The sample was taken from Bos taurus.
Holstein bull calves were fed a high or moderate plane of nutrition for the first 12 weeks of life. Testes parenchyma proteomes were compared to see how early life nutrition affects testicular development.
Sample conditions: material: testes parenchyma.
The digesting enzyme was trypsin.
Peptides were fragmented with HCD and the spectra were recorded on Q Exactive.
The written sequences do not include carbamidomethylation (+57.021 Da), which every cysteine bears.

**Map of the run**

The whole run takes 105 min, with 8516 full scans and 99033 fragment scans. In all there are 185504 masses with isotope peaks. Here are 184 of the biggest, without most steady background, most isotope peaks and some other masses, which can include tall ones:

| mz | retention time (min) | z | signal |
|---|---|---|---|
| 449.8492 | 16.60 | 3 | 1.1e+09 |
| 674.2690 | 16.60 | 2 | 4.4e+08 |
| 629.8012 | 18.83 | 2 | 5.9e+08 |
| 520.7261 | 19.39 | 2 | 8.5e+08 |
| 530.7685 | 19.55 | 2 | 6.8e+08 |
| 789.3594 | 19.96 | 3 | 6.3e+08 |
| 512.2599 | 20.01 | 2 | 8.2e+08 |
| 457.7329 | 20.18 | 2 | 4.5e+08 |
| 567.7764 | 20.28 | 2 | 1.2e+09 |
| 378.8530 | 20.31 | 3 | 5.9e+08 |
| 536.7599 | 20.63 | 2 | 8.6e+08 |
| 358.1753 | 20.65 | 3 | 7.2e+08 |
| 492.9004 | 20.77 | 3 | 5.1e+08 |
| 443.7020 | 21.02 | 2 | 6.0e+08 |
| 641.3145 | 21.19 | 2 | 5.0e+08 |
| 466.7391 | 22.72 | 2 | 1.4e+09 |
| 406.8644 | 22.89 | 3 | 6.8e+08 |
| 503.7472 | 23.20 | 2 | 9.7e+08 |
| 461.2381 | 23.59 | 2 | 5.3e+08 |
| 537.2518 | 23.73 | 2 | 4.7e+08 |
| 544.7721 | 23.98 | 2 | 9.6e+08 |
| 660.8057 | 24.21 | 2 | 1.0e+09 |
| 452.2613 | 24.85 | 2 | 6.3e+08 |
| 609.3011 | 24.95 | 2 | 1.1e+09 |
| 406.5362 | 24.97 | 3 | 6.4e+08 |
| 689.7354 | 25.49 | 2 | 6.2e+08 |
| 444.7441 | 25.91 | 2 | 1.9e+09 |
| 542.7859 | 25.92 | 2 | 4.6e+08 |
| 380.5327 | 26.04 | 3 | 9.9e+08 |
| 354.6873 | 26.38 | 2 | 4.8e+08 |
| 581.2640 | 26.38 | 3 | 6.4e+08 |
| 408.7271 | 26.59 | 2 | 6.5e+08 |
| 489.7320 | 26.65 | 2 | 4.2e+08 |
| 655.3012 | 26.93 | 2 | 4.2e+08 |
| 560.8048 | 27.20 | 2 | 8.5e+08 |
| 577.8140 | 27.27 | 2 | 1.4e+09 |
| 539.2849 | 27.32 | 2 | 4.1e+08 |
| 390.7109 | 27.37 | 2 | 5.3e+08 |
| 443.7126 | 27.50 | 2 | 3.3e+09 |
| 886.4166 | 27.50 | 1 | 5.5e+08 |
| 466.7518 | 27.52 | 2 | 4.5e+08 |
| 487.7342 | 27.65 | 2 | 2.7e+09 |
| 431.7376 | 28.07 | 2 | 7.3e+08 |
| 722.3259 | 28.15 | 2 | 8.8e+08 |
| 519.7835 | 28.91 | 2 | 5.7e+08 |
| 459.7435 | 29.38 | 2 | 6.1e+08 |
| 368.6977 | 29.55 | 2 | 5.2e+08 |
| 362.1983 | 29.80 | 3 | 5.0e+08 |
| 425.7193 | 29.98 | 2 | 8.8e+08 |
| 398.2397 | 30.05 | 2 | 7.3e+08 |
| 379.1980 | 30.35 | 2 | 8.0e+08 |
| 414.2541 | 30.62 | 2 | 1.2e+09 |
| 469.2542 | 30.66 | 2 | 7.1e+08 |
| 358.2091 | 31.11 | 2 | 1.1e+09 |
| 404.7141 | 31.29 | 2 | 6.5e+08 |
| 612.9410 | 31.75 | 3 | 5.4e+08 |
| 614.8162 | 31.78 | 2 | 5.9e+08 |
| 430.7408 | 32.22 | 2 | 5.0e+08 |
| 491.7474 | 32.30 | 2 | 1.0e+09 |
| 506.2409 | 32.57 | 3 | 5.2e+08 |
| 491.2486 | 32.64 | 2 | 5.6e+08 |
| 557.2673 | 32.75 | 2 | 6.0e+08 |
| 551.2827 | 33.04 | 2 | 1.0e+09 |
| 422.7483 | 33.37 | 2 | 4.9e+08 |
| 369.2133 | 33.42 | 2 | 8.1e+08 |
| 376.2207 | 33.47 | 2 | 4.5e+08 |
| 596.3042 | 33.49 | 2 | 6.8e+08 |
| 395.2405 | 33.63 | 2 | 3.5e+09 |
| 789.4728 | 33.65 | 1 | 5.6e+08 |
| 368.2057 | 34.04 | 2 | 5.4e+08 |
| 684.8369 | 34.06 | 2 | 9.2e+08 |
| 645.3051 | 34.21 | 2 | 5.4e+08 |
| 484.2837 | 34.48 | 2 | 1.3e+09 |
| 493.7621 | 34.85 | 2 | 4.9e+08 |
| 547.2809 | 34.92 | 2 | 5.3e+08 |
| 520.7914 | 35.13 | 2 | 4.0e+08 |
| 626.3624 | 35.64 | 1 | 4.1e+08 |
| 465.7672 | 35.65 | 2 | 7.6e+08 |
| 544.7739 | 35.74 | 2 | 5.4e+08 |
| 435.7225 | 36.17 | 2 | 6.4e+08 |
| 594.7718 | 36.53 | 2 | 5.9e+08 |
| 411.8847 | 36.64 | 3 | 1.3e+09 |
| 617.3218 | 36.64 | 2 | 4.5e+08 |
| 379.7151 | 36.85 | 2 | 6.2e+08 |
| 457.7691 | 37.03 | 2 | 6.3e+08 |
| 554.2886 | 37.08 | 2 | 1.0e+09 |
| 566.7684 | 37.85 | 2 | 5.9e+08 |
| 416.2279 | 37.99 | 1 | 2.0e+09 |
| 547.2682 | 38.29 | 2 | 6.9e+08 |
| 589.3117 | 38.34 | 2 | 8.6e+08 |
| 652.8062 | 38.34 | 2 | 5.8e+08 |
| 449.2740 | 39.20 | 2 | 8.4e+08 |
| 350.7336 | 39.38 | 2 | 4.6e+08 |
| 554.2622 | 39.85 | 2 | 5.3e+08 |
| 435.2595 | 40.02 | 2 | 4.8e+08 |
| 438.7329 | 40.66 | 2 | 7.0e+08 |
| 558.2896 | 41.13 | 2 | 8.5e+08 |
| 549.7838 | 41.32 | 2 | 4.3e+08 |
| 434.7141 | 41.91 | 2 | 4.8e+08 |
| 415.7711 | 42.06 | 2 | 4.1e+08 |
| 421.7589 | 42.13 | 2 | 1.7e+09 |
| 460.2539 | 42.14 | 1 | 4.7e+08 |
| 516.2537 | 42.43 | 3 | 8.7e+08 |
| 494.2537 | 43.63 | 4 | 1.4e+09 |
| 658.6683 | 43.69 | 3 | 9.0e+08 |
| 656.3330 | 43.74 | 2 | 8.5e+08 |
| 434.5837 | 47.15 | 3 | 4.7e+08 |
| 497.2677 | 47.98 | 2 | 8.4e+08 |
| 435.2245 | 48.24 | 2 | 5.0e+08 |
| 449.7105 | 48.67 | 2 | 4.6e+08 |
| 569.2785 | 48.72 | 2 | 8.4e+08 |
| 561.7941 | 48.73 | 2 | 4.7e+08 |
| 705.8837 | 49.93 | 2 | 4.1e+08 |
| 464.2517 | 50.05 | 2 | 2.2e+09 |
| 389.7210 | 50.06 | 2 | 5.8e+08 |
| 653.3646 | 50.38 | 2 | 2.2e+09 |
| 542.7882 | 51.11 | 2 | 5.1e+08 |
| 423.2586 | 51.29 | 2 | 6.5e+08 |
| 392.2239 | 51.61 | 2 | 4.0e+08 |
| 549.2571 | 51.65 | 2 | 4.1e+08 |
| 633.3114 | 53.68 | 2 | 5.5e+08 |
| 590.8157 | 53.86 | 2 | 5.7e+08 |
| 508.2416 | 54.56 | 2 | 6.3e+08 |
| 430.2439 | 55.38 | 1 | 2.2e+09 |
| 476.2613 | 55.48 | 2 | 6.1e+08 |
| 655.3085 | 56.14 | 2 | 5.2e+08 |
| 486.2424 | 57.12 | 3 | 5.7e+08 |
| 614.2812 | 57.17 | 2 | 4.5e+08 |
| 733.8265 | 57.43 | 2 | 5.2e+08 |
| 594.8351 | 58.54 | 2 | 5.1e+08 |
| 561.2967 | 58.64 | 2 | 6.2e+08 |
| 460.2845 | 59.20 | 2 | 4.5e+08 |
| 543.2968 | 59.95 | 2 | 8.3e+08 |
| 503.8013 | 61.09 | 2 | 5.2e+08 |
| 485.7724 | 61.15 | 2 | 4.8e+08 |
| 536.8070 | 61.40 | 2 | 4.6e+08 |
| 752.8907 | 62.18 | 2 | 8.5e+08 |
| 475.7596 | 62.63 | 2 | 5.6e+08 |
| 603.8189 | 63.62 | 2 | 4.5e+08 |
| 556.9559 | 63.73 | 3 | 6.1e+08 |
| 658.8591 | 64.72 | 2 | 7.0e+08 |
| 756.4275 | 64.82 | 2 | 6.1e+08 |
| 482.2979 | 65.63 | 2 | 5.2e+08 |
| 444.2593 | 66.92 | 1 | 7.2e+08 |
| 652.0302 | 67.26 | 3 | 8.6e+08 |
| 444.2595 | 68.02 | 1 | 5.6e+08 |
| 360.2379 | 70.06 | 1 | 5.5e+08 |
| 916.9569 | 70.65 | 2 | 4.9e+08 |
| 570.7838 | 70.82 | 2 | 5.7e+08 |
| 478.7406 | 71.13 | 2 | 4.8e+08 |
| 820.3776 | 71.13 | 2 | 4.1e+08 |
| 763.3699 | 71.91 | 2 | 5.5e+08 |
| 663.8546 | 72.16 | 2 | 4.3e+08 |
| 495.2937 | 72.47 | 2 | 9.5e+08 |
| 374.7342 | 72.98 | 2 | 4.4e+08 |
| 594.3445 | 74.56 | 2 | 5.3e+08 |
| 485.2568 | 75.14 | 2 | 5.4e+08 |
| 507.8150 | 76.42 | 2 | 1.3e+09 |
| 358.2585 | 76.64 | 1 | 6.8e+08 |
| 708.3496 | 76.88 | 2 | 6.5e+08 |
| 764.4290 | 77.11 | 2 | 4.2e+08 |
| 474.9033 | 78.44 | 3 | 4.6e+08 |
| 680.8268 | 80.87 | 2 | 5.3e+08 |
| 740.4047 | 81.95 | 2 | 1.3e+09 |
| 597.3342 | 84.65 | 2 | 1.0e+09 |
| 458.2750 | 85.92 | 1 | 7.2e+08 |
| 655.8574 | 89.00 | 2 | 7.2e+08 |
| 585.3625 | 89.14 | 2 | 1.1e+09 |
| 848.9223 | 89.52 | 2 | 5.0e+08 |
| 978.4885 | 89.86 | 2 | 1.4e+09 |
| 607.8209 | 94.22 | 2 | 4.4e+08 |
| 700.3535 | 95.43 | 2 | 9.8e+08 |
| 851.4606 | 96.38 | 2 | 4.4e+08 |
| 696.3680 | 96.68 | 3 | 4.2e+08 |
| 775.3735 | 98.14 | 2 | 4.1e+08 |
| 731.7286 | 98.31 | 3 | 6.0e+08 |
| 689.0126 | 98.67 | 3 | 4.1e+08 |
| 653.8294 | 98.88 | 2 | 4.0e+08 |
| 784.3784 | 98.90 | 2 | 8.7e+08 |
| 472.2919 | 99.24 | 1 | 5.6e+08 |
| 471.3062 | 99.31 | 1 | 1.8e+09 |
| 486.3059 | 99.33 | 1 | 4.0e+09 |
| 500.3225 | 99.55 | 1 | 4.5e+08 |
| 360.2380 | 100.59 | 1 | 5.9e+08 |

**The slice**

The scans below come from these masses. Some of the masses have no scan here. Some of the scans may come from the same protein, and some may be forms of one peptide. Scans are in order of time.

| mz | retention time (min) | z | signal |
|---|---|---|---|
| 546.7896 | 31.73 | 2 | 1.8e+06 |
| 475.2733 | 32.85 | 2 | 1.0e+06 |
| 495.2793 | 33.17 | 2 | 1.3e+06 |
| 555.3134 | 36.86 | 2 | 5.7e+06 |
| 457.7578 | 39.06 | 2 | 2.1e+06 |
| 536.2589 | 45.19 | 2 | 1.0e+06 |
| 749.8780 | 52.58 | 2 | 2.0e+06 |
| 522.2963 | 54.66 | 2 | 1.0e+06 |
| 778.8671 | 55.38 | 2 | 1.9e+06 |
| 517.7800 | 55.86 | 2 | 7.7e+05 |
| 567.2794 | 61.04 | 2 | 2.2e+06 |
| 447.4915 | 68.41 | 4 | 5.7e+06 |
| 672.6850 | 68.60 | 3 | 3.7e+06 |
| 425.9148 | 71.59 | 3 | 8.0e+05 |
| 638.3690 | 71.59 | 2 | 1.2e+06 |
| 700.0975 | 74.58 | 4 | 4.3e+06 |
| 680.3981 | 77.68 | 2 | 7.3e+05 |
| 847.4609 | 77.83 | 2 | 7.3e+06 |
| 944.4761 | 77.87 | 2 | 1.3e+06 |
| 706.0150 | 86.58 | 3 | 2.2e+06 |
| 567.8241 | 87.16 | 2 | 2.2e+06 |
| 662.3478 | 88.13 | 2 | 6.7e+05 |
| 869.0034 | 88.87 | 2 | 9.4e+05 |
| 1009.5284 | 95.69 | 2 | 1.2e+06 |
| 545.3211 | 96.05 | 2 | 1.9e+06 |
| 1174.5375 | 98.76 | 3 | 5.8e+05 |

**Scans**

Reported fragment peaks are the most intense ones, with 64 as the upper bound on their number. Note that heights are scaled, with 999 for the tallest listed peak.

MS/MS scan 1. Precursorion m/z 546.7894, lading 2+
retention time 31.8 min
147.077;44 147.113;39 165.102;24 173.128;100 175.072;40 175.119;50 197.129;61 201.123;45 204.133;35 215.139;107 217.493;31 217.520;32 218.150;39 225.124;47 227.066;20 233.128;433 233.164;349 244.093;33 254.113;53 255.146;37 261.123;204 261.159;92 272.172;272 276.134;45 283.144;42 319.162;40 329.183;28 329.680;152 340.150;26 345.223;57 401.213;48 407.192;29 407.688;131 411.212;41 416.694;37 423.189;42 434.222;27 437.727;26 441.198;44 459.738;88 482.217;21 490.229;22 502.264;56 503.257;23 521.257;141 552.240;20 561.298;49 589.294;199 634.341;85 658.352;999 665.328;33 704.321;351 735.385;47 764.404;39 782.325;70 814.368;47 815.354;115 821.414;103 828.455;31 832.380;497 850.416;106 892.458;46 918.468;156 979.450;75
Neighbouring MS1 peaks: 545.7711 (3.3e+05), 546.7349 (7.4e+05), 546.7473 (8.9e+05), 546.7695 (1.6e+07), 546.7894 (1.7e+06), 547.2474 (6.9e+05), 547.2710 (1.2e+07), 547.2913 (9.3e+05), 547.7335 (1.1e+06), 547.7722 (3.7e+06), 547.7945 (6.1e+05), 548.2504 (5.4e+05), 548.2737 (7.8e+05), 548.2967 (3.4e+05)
Best hit: TVQVIM[Oxidation]ETR
How sure: strong, 90%
Fragment annotation: {"a2": 173.128, "y1": 175.119, "b2": 201.123, "b3": 329.183, "y7-H2O^2": 437.727, "y4": 552.240, "y5": 665.328, "y6": 764.404, "y7-CH4SO": 828.455, "y7": 892.458, "b8": 918.468}

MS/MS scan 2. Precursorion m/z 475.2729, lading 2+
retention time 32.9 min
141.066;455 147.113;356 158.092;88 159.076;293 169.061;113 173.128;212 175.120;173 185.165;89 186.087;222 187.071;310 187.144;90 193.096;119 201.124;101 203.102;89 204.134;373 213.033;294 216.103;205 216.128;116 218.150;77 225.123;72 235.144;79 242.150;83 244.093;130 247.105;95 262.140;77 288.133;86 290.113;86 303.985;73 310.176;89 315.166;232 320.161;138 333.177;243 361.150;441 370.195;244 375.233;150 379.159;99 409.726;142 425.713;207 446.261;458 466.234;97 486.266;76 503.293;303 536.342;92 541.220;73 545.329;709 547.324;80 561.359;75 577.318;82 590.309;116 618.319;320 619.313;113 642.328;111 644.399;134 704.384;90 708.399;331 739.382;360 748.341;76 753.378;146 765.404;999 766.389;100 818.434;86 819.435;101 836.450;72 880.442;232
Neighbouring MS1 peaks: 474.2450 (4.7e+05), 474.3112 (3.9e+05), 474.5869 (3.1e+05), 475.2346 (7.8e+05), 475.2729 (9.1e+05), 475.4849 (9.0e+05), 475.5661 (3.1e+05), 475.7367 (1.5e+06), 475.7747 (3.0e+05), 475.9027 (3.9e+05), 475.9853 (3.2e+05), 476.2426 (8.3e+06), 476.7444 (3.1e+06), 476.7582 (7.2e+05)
Best hit: IQM[Oxidation]TLTVK
How sure: strong, 90%
Fragment annotation: {"y1": 147.113, "b2-NH3": 225.123, "b2": 242.150, "y7-H2O^2": 409.726, "y5": 561.359, "y6-CH4SO": 644.399, "y6": 708.399, "y7-H2O": 818.434, "y7-NH3": 819.435, "y7": 836.450}

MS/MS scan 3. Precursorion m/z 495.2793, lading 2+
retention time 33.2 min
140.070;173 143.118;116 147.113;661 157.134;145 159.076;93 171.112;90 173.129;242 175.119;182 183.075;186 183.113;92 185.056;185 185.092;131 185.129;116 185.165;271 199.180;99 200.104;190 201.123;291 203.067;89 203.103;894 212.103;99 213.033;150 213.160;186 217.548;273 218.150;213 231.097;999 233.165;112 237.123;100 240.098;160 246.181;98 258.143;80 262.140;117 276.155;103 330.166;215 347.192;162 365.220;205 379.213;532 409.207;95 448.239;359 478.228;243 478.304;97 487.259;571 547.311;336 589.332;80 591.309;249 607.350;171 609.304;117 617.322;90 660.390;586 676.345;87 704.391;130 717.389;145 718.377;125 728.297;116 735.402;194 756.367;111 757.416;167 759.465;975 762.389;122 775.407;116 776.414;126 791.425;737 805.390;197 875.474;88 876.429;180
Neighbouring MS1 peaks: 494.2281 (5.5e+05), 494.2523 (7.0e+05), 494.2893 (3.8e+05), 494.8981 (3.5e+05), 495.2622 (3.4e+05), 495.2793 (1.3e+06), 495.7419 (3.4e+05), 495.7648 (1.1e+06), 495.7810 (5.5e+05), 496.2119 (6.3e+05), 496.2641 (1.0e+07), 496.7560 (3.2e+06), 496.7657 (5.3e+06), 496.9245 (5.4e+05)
Best hit: TEVLVTAEK
How sure: very strong, 99%
Fragment annotation: {"y1": 147.113, "a2": 203.103, "b2": 231.097, "y2-H2O": 258.143, "y2": 276.155, "b3": 330.166, "y3": 347.192, "y4": 448.239, "y5": 547.311, "y6": 660.390, "y7": 759.465}

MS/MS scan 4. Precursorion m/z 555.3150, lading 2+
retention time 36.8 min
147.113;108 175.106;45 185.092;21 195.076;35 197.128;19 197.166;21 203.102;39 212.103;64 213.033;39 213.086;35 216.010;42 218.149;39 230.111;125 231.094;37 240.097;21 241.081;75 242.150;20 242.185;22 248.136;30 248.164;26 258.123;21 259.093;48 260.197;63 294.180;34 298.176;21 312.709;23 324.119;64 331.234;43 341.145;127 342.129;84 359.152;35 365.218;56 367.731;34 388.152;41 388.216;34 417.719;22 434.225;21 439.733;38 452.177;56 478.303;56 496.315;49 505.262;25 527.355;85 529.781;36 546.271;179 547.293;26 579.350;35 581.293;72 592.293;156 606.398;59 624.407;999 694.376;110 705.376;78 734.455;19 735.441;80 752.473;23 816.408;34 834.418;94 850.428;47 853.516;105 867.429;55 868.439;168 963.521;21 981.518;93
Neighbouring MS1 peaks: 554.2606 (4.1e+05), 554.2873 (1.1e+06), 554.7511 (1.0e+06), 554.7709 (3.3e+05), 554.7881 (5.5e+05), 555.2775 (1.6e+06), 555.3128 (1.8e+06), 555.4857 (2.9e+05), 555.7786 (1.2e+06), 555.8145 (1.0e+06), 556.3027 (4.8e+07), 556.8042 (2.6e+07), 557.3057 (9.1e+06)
Best hit: KLSSDYGVLK
How sure: very strong, 99%
Fragment annotation: {"y1": 147.113, "b2": 242.185, "y2": 260.197, "y5": 579.350, "y6": 694.376, "b8": 850.428, "y8": 868.439, "b9": 963.521, "y9": 981.518}
Probably mixed in: EETQPPVALK, charge 2, m/z 556.30; its peaks: b2 259.093, y3 331.234, y5 527.355, y6 624.407, y8 853.516

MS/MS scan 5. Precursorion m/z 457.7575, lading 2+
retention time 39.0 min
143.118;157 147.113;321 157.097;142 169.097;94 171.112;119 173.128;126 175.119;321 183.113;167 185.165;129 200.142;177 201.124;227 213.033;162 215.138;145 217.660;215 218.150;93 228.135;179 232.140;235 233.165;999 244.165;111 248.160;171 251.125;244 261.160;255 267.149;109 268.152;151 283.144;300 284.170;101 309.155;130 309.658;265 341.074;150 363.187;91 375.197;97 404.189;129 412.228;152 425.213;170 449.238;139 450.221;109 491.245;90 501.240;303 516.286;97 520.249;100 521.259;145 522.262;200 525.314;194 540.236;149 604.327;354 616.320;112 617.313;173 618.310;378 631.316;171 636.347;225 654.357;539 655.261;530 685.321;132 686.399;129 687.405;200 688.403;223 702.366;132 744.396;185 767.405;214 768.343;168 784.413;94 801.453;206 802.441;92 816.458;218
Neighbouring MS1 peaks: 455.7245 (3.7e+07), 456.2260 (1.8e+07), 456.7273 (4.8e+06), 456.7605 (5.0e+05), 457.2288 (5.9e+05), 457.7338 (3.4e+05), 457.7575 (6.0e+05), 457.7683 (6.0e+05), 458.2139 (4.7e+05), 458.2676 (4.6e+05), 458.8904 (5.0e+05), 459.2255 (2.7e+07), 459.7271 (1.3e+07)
Best hit: FLEIGAHK
How sure: very strong, 98%
Fragment annotation: {"y1": 147.113, "a2": 233.165, "b2": 261.160, "y2": 284.170, "y4": 412.228, "y5": 525.314, "y6-H2O": 636.347, "y6": 654.357}

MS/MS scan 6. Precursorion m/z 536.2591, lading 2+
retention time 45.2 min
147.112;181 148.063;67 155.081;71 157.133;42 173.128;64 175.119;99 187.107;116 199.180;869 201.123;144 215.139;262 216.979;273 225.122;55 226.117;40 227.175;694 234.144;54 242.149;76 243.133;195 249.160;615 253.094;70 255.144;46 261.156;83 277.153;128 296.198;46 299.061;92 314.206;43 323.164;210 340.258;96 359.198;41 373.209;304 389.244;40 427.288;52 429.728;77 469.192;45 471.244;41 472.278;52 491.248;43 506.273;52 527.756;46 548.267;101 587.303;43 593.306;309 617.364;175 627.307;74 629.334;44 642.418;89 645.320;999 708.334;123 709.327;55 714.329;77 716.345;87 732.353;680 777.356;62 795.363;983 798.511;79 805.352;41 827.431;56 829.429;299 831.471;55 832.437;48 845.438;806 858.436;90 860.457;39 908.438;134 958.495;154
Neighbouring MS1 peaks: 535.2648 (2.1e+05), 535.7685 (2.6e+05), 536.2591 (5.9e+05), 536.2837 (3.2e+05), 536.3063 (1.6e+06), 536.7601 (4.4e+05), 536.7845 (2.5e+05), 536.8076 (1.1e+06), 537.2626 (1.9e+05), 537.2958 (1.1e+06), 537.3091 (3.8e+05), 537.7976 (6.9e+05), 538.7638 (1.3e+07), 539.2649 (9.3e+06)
Best hit: YLSDSFSPR
How sure: very strong, 99%
Fragment annotation: {"y1": 175.119, "a2": 249.160, "y2-NH3": 255.144, "b2": 277.153, "y3": 359.198, "y4": 506.273, "y5": 593.306, "y6": 708.334, "y7-H2O": 777.356, "y7": 795.363, "y8": 908.438}

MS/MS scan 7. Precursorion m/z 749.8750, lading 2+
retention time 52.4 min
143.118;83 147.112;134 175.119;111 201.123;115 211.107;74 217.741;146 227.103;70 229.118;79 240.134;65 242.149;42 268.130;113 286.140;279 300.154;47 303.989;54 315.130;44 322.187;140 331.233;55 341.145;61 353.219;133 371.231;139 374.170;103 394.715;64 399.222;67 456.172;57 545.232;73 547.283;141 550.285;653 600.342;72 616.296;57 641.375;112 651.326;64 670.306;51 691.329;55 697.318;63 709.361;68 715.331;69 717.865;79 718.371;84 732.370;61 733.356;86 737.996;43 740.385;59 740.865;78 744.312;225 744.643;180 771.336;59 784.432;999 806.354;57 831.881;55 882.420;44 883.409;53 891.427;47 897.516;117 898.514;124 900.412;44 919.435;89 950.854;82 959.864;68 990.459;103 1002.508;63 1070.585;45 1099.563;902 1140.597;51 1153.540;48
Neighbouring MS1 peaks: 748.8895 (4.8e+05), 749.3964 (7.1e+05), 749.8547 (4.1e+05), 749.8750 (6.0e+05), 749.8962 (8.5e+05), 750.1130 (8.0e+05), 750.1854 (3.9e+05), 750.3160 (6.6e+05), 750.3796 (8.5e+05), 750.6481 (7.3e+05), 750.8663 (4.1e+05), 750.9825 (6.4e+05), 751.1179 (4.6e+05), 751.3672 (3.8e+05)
Best hit: EASADQLPSPSQLR
How sure: strong, 90%
Fragment annotation: {"y1": 175.119, "int(ADQ)": 315.130, "b4-H2O": 341.145, "b5-H2O": 456.172, "y5": 600.342, "b7-H2O": 697.318, "b7": 715.331, "p-H2O^2": 740.865, "y7": 784.432, "y8": 897.516, "y8+i": 898.514, "y10": 1140.597}

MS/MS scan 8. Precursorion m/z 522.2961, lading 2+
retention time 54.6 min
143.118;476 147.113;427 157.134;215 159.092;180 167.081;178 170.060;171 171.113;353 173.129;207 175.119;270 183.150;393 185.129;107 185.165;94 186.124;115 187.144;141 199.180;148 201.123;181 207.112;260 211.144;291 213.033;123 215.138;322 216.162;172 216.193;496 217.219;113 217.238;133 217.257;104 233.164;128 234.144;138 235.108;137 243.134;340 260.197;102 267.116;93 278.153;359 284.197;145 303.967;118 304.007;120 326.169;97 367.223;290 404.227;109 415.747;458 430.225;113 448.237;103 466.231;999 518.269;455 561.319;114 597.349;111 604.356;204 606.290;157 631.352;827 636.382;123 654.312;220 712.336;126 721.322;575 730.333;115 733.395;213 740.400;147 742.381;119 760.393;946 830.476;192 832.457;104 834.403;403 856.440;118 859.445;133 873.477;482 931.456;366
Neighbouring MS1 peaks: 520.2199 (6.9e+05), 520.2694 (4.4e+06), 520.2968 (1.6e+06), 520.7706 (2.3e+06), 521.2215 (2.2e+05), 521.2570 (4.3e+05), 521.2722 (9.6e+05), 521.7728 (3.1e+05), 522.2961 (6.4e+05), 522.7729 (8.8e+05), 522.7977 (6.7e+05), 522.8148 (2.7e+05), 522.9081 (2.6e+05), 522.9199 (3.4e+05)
Best hit: GLLELNQTR
How sure: very strong, 99%
Fragment annotation: {"a2": 143.118, "b2": 171.113, "y1": 175.119, "b3": 284.197, "y3": 404.227, "y4": 518.269, "y5": 631.352, "y6-H2O": 742.381, "y6": 760.393, "y7": 873.477}
Probably mixed in: IPLDVNDMK, charge 2, m/z 522.77; its peaks: y1 147.113, b2 211.144, y2 278.153, y5 606.290, y6 721.322, y7 834.403, y8 931.456

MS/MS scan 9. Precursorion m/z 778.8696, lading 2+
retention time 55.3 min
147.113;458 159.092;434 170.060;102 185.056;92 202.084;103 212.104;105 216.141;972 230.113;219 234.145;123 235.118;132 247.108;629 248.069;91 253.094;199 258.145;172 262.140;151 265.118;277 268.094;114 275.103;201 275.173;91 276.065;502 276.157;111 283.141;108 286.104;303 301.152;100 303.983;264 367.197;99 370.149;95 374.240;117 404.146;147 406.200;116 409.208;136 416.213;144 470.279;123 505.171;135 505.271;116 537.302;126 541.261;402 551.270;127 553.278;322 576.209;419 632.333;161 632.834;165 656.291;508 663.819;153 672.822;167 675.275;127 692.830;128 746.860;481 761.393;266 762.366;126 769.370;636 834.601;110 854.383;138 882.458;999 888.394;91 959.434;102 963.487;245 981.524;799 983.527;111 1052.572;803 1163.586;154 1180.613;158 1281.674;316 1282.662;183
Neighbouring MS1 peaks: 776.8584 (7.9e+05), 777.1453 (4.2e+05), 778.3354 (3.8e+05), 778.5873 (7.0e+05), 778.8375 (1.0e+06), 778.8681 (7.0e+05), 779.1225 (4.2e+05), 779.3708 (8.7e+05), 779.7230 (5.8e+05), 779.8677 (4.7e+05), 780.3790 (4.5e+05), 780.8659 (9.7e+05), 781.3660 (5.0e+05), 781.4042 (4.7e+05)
Best hit: DCTQAVLLDGSYSK
How sure: very strong, 99%
Fragment annotation: {"y1": 147.113, "int(TQ-H2O)": 212.104, "int(TQ)": 230.113, "y2": 234.145, "a2": 248.069, "b2": 276.065, "int(TQA-H2O)": 283.141, "int(TQA)": 301.152, "b4": 505.171, "y5": 541.261, "b5": 576.209, "y12-H2O^2": 632.333, "y12-H2O^2+i": 632.834, "y6": 656.291, "b6": 675.275, "y7": 769.370, "y8": 882.458, "y9": 981.524, "y10": 1052.572, "y11-NH3": 1163.586, "y11": 1180.613, "y12": 1281.674}

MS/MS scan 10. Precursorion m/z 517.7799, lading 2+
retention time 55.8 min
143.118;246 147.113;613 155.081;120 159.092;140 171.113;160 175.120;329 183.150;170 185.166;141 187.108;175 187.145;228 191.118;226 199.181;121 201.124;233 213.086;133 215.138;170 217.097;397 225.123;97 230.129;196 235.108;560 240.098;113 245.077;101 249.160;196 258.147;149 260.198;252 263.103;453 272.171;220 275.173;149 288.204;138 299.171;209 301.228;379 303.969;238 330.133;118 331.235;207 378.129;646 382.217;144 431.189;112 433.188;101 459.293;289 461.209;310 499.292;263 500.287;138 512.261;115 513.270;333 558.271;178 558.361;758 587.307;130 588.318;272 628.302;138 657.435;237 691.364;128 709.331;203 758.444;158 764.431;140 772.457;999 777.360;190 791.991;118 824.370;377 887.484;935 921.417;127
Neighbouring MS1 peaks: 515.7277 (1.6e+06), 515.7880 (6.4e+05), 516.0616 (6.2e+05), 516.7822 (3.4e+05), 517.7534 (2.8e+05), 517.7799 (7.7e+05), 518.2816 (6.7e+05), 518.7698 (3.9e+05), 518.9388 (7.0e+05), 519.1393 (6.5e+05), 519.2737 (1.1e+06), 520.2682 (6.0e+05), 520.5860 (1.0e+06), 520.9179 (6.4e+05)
Best hit: FDDVVQAIK
How sure: very strong, 99%
Fragment annotation: {"y1": 147.113, "a2": 235.108, "y2": 260.198, "b2": 263.103, "int(VQA)": 299.171, "int(DDV)": 330.133, "y3": 331.235, "b3": 378.129, "y4": 459.293, "y5": 558.361, "y6": 657.435, "y7": 772.457, "y8": 887.484}

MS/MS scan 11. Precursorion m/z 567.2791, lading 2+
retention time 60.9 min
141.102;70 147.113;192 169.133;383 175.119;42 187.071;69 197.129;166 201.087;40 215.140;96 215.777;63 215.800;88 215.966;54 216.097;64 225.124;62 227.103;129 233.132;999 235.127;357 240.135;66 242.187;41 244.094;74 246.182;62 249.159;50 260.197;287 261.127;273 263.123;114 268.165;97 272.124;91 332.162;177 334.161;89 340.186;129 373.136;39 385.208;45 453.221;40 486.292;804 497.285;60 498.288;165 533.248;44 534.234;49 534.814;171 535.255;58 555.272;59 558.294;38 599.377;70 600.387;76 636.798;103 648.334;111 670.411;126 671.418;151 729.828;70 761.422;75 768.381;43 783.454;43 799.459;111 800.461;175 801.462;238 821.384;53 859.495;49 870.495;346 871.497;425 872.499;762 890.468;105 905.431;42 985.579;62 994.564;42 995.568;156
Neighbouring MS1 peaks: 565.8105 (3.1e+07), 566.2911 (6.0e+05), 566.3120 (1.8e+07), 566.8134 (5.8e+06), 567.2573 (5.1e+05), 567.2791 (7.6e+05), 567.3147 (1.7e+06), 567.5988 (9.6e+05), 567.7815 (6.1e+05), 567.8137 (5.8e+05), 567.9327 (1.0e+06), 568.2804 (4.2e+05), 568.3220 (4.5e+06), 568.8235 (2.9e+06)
Best hit: NEEILN[Deamidated]CLK
How sure: moderate, 80%
Fragment annotation: {"y1": 147.113, "a2": 216.097, "y2-H2O": 242.187, "b2": 244.094, "y2": 260.197, "b3": 373.136, "y4": 535.255, "y5": 648.334, "y6": 761.422, "y7": 890.468}

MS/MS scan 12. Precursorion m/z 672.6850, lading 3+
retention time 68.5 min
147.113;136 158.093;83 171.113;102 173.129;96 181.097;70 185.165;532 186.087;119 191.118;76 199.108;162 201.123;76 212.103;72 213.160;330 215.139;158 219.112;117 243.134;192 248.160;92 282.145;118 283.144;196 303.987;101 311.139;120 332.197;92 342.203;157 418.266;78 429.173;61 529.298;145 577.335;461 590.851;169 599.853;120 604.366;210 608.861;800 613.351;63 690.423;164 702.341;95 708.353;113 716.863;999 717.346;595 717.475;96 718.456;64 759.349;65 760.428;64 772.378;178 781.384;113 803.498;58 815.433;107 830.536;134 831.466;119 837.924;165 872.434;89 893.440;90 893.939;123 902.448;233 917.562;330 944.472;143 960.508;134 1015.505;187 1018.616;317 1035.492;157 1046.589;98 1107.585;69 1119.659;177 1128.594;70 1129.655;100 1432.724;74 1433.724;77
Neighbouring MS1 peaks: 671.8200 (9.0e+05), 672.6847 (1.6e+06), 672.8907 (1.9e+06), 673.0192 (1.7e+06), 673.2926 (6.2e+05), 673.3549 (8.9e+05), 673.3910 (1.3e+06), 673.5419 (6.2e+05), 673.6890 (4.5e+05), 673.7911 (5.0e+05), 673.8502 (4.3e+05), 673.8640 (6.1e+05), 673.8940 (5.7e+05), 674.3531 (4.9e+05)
Best hit: VLELEPNNFEATNELRK
How sure: very strong, 99%
Fragment annotation: {"y1": 147.113, "a2": 185.165, "b2": 213.160, "b3": 342.203, "y12-NH3^2": 708.353, "y12^2": 716.863, "y6": 760.428, "y13-H2O^2": 772.378, "y13^2": 781.384, "y7": 831.466, "y14^2": 837.924, "y15-H2O^2": 893.440, "y15-NH3^2": 893.939, "y15^2": 902.448, "y8": 960.508, "y9": 1107.585, "y12": 1432.724, "y12+i": 1433.724}
Probably mixed in: GAPTTSLISVAVTK, charge 2, m/z 672.89; its peaks: y2 248.160, y4 418.266, y6 604.366, y8 830.536, y9 917.562, y10 1018.616, y11 1119.659

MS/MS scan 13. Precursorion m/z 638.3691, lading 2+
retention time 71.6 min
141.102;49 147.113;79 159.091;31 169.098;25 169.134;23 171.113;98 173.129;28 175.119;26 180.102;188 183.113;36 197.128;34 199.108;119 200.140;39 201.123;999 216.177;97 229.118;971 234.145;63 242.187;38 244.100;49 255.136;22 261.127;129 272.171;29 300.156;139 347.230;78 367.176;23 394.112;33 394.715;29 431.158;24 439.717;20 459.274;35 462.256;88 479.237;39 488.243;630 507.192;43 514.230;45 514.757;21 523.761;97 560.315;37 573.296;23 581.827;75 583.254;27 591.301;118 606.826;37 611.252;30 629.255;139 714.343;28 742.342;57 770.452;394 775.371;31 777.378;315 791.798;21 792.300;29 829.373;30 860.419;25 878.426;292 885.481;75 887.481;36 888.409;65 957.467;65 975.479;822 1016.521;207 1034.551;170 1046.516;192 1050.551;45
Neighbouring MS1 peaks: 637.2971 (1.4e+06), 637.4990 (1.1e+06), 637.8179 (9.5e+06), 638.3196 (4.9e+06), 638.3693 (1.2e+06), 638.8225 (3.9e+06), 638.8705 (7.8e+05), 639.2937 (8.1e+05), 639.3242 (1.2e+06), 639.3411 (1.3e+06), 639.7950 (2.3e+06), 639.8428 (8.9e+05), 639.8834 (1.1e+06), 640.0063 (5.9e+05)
Best hit: IKFDDVVQAIK
How sure: strong, 90%
Fragment annotation: {"y1": 147.113, "b2": 242.187, "y10^2": 581.827, "y8": 887.481, "y9": 1034.551}
Probably mixed in: DLAPTWEDLSK, charge 2, m/z 637.82; its peaks: b2 229.118, y2 234.145, b3 300.156, y3 347.230, y4 462.256, y5 591.301, y6 777.378, y7 878.426, y8 975.479, y9 1046.516

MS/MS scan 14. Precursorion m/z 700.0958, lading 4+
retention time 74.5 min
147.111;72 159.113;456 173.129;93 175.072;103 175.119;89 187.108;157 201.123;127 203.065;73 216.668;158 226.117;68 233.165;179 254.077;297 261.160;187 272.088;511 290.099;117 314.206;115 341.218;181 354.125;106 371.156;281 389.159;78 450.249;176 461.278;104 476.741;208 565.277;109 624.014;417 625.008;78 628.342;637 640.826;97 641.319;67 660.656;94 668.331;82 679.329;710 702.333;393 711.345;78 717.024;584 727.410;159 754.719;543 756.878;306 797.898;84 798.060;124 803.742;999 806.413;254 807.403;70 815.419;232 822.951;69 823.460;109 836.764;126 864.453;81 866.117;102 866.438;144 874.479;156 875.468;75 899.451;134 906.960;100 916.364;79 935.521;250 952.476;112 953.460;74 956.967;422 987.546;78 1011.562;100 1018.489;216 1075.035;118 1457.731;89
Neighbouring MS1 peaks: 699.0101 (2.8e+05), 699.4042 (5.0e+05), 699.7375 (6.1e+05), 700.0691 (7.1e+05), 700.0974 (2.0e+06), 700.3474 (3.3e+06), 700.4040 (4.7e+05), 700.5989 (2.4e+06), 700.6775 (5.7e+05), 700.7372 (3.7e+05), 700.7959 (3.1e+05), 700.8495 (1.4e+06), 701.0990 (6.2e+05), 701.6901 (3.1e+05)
Best hit: DSSVFLLGNTDRPDASAVHLHDFQR
How sure: very strong, 99%
Fragment annotation: {"int(SV-CO)": 159.113, "a2": 175.072, "y1": 175.119, "int(SV)": 187.108, "b2": 203.065, "int(FL-CO)": 233.165, "int(FL)": 261.160, "b3-H2O": 272.088, "b3": 290.099, "b4-H2O": 371.156, "y3": 450.249, "y7^2": 476.741, "y4": 565.277, "y11^2": 640.826, "y18^3": 679.329, "y5": 702.333, "y19^3": 717.024, "y20^3": 754.719, "y21^3": 803.742, "y6": 815.419, "y22^3": 836.764, "y7": 952.476, "y18^2": 1018.489, "y19^2": 1075.035}

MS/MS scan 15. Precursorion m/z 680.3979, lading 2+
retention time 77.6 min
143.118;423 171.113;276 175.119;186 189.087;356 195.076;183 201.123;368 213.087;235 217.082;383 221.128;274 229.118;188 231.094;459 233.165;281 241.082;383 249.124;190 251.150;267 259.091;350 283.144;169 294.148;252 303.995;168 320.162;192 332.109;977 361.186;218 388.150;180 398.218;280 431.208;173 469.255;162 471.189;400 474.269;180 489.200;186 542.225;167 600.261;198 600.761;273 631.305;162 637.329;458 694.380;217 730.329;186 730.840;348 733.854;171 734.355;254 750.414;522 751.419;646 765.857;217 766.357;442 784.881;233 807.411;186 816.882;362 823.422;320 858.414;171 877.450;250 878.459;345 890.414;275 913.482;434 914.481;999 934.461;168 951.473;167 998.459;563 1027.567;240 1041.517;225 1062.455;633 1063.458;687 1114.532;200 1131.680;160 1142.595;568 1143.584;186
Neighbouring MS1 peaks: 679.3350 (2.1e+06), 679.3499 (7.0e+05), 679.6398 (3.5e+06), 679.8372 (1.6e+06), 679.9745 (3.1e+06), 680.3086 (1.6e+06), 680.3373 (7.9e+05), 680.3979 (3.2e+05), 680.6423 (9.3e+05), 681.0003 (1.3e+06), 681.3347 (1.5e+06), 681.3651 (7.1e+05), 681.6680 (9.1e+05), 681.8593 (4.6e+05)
Best hit: EVFGDLLLTKPK
How sure: weak, 60%
Fragment annotation: {"a2": 201.123, "b2": 229.118, "y10": 1131.680}
Probably mixed in: SEDLYLYLGER, charge 2, m/z 679.34; its peaks: y1 175.119, b2 217.082, b3 332.109, y3 361.186, y4 474.269, y5 637.329, y6 750.414, y7 913.482

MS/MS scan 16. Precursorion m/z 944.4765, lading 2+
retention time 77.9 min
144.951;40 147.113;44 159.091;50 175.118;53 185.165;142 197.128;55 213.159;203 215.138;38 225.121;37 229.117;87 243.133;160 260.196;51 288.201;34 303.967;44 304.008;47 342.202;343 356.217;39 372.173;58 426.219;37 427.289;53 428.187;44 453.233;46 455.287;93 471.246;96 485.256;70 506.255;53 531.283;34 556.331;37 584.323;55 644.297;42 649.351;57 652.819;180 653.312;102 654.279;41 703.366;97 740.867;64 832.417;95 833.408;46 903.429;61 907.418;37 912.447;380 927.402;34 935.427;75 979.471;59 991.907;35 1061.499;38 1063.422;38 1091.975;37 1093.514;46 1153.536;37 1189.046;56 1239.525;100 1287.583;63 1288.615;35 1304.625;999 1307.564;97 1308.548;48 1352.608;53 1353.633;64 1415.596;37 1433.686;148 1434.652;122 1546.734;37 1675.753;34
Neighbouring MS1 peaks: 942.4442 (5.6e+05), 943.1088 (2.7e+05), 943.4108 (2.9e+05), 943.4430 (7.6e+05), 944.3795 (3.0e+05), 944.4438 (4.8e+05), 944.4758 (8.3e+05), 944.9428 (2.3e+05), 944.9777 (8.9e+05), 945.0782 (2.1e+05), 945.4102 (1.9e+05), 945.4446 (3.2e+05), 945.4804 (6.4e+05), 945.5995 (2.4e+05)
Relative to scan 12, the neutral mass is about 128.09 Da lighter. Recurring here: that scan's b2 and b3. Shifted by that mass, divided by the ion's charge: that scan's y7 to 703.366 (y6 here), y8 to 832.417 (y7 here), y9 to 979.471 (y8 here), y12 to 1304.625 (y11 here), y12^2 to 652.819 (y11^2 here).
Best hit: VLELEPNNFEATNELR
How sure: very strong, 99%
Fragment annotation: {"y1": 175.118, "a2": 185.165, "b2": 213.159, "int(LE-CO)": 215.138, "int(LE-H2O)": 225.121, "int(LE)": 243.133, "y2": 288.201, "b3": 342.202, "int(LEL)": 356.217, "int(ELE)": 372.173, "a4": 427.289, "b4": 455.287, "int(LELE)": 485.256, "y4": 531.283, "a5": 556.331, "b5": 584.323, "y11-NH3^2": 644.297, "y11^2": 652.819, "y6": 703.366, "y7": 832.417, "y8": 979.471, "y9": 1093.514, "y11-NH3": 1287.583, "y11": 1304.625, "y12": 1433.686, "y13": 1546.734}

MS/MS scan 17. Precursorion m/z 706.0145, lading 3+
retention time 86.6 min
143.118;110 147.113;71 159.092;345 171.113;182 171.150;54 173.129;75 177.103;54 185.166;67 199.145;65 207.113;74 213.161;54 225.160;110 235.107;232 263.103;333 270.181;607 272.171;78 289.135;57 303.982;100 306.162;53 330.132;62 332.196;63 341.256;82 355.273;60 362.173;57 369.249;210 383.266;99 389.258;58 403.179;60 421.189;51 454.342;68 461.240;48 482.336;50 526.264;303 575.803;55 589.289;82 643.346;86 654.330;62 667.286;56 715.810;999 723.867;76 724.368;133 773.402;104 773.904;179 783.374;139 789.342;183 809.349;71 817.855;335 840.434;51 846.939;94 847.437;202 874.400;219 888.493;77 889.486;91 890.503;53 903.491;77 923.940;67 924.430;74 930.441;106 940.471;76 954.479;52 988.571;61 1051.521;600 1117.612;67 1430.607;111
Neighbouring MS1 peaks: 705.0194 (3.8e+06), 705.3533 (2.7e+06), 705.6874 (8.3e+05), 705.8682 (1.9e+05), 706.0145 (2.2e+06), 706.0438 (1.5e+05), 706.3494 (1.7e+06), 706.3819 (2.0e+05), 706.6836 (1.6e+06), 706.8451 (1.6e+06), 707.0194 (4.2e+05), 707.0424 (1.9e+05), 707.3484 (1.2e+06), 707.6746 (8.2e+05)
Best hit: GLVVLGFPCN[Deamidated]QFGHQENAK
How sure: moderate, 75%
Alternatives: GLVVLGFPCNQ[Deamidated]FGHQENAK - very weak, 25%
Fragment annotation, taking the likeliest candidate: {"a2": 143.118, "y1": 147.113, "b2": 171.113, "int(VV-CO)": 171.150, "int(LV-CO)": 185.166, "int(VV)": 199.145, "int(LV)": 213.161, "b3": 270.181, "y3": 332.196, "a4": 341.256, "b4": 369.249, "a5": 454.342, "y4": 461.240, "b5": 482.336, "y5": 589.289, "y11^2": 667.286, "y12^2": 715.810, "y7": 783.374, "y13^2": 789.342, "y14-NH3^2": 809.349, "y14^2": 817.855, "y15^2": 874.400, "y16^2": 923.940, "y8": 930.441, "y12": 1430.607}

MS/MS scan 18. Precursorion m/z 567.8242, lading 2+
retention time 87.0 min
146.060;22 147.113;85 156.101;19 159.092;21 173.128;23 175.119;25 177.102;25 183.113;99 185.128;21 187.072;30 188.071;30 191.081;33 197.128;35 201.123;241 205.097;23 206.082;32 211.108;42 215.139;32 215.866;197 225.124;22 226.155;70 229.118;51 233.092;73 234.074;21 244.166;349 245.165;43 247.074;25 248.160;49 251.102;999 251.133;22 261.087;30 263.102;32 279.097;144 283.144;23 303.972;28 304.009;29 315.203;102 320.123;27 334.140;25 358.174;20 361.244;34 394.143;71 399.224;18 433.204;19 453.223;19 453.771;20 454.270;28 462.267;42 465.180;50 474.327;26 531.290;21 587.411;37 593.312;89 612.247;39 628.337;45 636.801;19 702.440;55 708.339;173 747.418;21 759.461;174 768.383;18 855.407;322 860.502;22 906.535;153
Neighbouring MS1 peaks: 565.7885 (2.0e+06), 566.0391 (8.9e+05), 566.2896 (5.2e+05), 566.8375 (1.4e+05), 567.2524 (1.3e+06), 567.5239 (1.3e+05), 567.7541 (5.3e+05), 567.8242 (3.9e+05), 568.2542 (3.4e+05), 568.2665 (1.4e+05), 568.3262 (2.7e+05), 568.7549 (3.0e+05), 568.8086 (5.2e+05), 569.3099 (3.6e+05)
Best hit: EVFGDLLLTK
How sure: very strong, 99%
Fragment annotation: {"y1": 147.113, "a2": 201.123, "b2-H2O": 211.108, "b2": 229.118, "y2": 248.160, "int(FGD)": 320.123, "b3-H2O": 358.174, "y3": 361.244, "int(GDLL)": 399.224, "b4": 433.204, "y8^2": 453.771, "y4": 474.327, "y5": 587.411, "y6": 702.440, "y7": 759.461, "y8": 906.535}

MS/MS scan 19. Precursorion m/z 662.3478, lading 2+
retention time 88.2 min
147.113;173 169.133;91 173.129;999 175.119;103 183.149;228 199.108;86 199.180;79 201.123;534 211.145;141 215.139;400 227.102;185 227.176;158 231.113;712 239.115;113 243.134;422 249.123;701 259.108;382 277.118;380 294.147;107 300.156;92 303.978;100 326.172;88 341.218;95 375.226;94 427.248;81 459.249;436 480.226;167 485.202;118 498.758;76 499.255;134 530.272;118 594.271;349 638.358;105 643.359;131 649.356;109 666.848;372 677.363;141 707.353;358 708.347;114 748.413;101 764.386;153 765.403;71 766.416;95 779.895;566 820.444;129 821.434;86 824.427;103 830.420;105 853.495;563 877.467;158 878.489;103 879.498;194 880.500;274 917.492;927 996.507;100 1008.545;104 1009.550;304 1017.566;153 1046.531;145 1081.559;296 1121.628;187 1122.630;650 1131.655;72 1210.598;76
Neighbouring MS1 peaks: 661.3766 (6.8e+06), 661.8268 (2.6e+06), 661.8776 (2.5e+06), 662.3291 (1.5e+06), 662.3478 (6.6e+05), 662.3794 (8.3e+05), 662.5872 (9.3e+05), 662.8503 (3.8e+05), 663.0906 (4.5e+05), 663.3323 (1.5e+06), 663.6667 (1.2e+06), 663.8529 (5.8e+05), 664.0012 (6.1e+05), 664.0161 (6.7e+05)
Best hit: IEGFLDIM[Oxidation]EIK
How sure: strong, 90%
Fragment annotation: {"y1": 147.113, "a2": 215.139, "b2": 243.134, "b3": 300.156, "y5": 649.356, "y6": 764.386, "y7": 877.467, "y9-CH4SO": 1017.566, "y9": 1081.559, "y10": 1210.598}
Probably mixed in: EFEPLLNWM[Oxidation]K, charge 2, m/z 661.83; its peaks: b2 277.118, y2 294.147, y3 480.226, y4 594.271, y5 707.353, y7 917.492, y8 1046.531

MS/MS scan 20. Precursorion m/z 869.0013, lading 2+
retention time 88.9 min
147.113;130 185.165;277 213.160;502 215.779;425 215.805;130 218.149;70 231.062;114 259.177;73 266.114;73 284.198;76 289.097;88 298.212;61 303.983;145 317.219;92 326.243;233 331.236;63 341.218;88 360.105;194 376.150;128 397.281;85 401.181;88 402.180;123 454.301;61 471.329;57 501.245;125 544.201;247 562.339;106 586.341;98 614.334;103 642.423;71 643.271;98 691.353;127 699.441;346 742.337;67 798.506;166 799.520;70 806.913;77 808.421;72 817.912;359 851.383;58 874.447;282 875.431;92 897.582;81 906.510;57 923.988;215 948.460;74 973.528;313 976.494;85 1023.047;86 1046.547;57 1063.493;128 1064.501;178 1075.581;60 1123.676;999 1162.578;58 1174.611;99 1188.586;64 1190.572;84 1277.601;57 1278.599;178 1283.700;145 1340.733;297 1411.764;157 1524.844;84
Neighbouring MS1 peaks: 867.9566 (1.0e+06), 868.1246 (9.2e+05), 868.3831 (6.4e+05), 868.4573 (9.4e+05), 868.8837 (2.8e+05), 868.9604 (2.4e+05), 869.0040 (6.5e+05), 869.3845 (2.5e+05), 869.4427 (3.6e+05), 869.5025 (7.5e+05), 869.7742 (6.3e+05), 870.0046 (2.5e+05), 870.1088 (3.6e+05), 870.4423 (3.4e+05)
Best hit: IVLAGCPEVVGPTLLAK
How sure: very strong, 99%
Fragment annotation: {"y1": 147.113, "a2": 185.165, "b2": 213.160, "y2": 218.149, "int(VLA)": 284.198, "int(AGC)": 289.097, "int(LLA)": 298.212, "b3": 326.243, "y3": 331.236, "int(VLAG)": 341.218, "b4": 397.281, "int(LAGC)": 402.180, "b5": 454.301, "y11^2": 562.339, "a6": 586.341, "b6": 614.334, "y6": 642.423, "y7": 699.441, "y8": 798.506, "y9": 897.582, "y11": 1123.676, "b12-H2O": 1174.611, "y12": 1283.700, "y13": 1340.733, "y14": 1411.764, "y15": 1524.844}

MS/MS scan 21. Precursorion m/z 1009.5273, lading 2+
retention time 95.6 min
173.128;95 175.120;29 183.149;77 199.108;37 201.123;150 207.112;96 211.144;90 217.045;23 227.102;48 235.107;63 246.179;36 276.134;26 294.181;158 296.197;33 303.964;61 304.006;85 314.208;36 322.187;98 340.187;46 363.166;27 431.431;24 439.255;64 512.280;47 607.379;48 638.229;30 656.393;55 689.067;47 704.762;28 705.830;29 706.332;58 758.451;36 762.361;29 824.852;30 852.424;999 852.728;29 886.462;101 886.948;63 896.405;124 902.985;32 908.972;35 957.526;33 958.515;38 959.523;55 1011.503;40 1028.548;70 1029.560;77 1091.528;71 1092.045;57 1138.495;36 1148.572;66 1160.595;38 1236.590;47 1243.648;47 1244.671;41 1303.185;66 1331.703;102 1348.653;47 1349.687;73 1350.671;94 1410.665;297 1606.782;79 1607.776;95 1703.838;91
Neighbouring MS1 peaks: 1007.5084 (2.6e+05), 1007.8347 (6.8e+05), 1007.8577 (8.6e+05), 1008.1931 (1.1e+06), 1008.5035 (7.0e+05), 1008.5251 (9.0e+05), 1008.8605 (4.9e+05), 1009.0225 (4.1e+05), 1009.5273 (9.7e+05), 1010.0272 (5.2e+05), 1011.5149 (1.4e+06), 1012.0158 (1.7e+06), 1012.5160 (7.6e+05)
Best hit: TVLPPVPANSFQLESDFR with an M+1 precursor
How sure: strong, 90%
Fragment annotation: {"a2": 173.128, "y1": 175.120, "int(LP-CO)": 183.149, "b2": 201.123, "int(SF-CO)": 207.112, "int(LP)": 211.144, "int(SF)": 235.107, "int(FQ)": 276.134, "int(PPV)": 294.181, "b3-H2O": 296.197, "b3": 314.208, "y2": 322.187, "int(SFQ)": 363.166, "b6": 607.379, "y12^2": 705.830, "y12^2+i": 706.332, "y15^2": 852.424, "y16^2": 908.972, "b10-NH3": 959.523, "y12": 1410.665, "y14": 1606.782, "y14+i": 1607.776, "y15": 1703.838}

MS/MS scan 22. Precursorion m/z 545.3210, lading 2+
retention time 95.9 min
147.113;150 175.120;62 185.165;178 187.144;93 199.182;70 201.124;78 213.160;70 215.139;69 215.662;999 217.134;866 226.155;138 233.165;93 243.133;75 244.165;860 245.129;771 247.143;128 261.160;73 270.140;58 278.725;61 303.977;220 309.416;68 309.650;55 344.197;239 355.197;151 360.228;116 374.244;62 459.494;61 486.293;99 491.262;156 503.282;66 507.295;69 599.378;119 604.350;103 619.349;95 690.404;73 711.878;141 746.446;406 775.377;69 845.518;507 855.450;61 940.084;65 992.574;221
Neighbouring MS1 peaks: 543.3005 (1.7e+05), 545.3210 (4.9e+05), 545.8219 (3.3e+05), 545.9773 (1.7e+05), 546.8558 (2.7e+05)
Best hit: PFVFILEPK
How sure: very strong, 99%
Fragment annotation: {"y1": 147.113, "int(LE-CO)": 215.139, "a2": 217.134, "y2-H2O": 226.155, "int(FI-CO)": 233.165, "int(LE)": 243.133, "y2": 244.165, "b2": 245.129, "int(FV)": 247.143, "int(FI)": 261.160, "b3": 344.197, "y3-H2O": 355.197, "int(VFI)": 360.228, "int(FIL)": 374.244, "y4": 486.293, "b4": 491.262, "int(FVFI)": 507.295, "y5": 599.378, "b5": 604.350, "y6": 746.446, "y7": 845.518, "y8": 992.574}

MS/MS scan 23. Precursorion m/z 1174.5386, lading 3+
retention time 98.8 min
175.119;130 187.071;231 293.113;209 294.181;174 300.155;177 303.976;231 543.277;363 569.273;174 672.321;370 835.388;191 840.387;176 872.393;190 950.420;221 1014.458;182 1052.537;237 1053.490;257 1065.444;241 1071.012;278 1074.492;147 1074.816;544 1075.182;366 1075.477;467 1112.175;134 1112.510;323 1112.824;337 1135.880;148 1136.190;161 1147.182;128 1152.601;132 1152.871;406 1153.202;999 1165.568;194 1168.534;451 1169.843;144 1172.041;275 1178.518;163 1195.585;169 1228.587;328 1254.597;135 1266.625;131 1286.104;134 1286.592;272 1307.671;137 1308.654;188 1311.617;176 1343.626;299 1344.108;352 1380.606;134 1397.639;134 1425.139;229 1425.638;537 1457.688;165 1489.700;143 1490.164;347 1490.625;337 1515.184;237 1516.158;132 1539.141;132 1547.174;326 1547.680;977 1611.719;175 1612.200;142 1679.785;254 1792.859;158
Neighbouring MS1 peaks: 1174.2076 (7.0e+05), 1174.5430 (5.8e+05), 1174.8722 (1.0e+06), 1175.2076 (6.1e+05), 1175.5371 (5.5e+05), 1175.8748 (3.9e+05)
Best hit: DALKDEYDDLSDLNAVQMESVREWEM[Oxidation]QFK with an M+1 precursor
How sure: strong, 95%
Fragment annotation: {"b2": 187.071, "y2": 294.181, "b3": 300.155, "b5": 543.277, "y4": 569.273, "b6": 672.321, "b7": 835.388, "y13^2": 872.393, "b8": 950.420, "y16^2": 1014.458, "b9": 1065.444, "y17^2": 1071.012, "b19-H2O^2": 1074.492, "y27^3": 1112.175, "y27^3+i": 1112.510, "p-CH4SO^3": 1152.871, "p-CH4SO^3+i": 1153.202, "p-NH3^3": 1168.534, "y19^2": 1172.041, "b10": 1178.518, "y20^2": 1228.587, "b22^2": 1254.597, "y21^2": 1286.104, "y22-CH4SO^2": 1311.617, "y22^2": 1343.626, "b12": 1380.606, "y23^2": 1425.139, "y23^2+i": 1425.638, "y25-CH4SO^2": 1515.184, "y25^2": 1547.174, "y25^2+i": 1547.680, "y13-CH4SO": 1679.785}

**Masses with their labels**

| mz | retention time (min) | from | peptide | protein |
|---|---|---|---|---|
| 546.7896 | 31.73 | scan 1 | TVQVIM[Oxidation]ETR | PLCG2 |
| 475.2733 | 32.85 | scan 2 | IQM[Oxidation]TLTVK | PLCG2 |
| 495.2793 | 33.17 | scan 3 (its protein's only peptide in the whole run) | TEVLVTAEK | ANGEL2 (rests on one peptide) |
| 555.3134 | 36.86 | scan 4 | KLSSDYGVLK | PRDX2 |
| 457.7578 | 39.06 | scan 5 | FLEIGAHK | PLCG2 |
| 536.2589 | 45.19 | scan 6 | YLSDSFSPR | COG7 |
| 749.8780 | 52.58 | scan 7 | EASADQLPSPSQLR | PLCG2 |
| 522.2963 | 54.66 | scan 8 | GLLELNQTR | L3HYPDH |
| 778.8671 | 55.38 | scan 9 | DCTQAVLLDGSYSK | RPAP3 |
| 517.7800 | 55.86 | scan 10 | FDDVVQAIK | PLCG2 |
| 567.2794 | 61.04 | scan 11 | NEEILN[Deamidated]CLK (uncertain) | GPX1, if the peptide is right |
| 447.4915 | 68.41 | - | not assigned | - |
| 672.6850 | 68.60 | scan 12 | VLELEPNNFEATNELRK | RPAP3 |
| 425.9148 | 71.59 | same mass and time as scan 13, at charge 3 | IKFDDVVQAIK | PLCG2 |
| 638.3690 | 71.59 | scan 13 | IKFDDVVQAIK | PLCG2 |
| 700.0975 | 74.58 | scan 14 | DSSVFLLGNTDRPDASAVHLHDFQR | PLCG2 |
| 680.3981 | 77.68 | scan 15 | EVFGDLLLTKPK (uncertain) | PLCG2, if the peptide is right |
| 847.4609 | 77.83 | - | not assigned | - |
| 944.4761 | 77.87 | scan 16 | VLELEPNNFEATNELR | RPAP3 |
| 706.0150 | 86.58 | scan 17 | GLVVLGFPCN[Deamidated]QFGHQENAK (site uncertain) | GPX1 |
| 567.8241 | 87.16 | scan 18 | EVFGDLLLTK | PLCG2 |
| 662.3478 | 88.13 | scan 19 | IEGFLDIM[Oxidation]EIK | PLCG2 |
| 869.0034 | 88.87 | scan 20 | IVLAGCPEVVGPTLLAK | L3HYPDH |
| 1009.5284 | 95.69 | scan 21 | TVLPPVPANSFQLESDFR with an M+1 precursor | RPAP3 |
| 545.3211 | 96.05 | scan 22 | PFVFILEPK | PLCG2 |
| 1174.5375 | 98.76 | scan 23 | DALKDEYDDLSDLNAVQMESVREWEM[Oxidation]QFK with an M+1 precursor | PGRMC2 |

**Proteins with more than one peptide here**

- Scans 1, 2, 5, 7, 10, 13, 14, 18, 19 and 22: 10 peptides of 1-phosphatidylinositol 4,5-bisphosphate phosphodiesterase gamma (PLCG2, A0AAA9S613). These scans cover residues 97-105, 116-126, 242-249, 279-303, 435-445, 478-487, 490-503, 926-934 and 1114-1121 of its 1320 residues. Scan 15 may belong here too.
- Scans 8 and 20: 2 peptides of Trans-L-3-hydroxyproline dehydratase (L3HYPDH, Q3SX04). These scans cover residues 34-50 and 288-296 of its 354 residues.
- Scans 9, 12, 16 and 21: 4 peptides of RNA polymerase II-associated protein 3 (RPAP3, A0AAA9SL80). These scans cover residues 264-280, 375-388 and 577-594 of its 702 residues.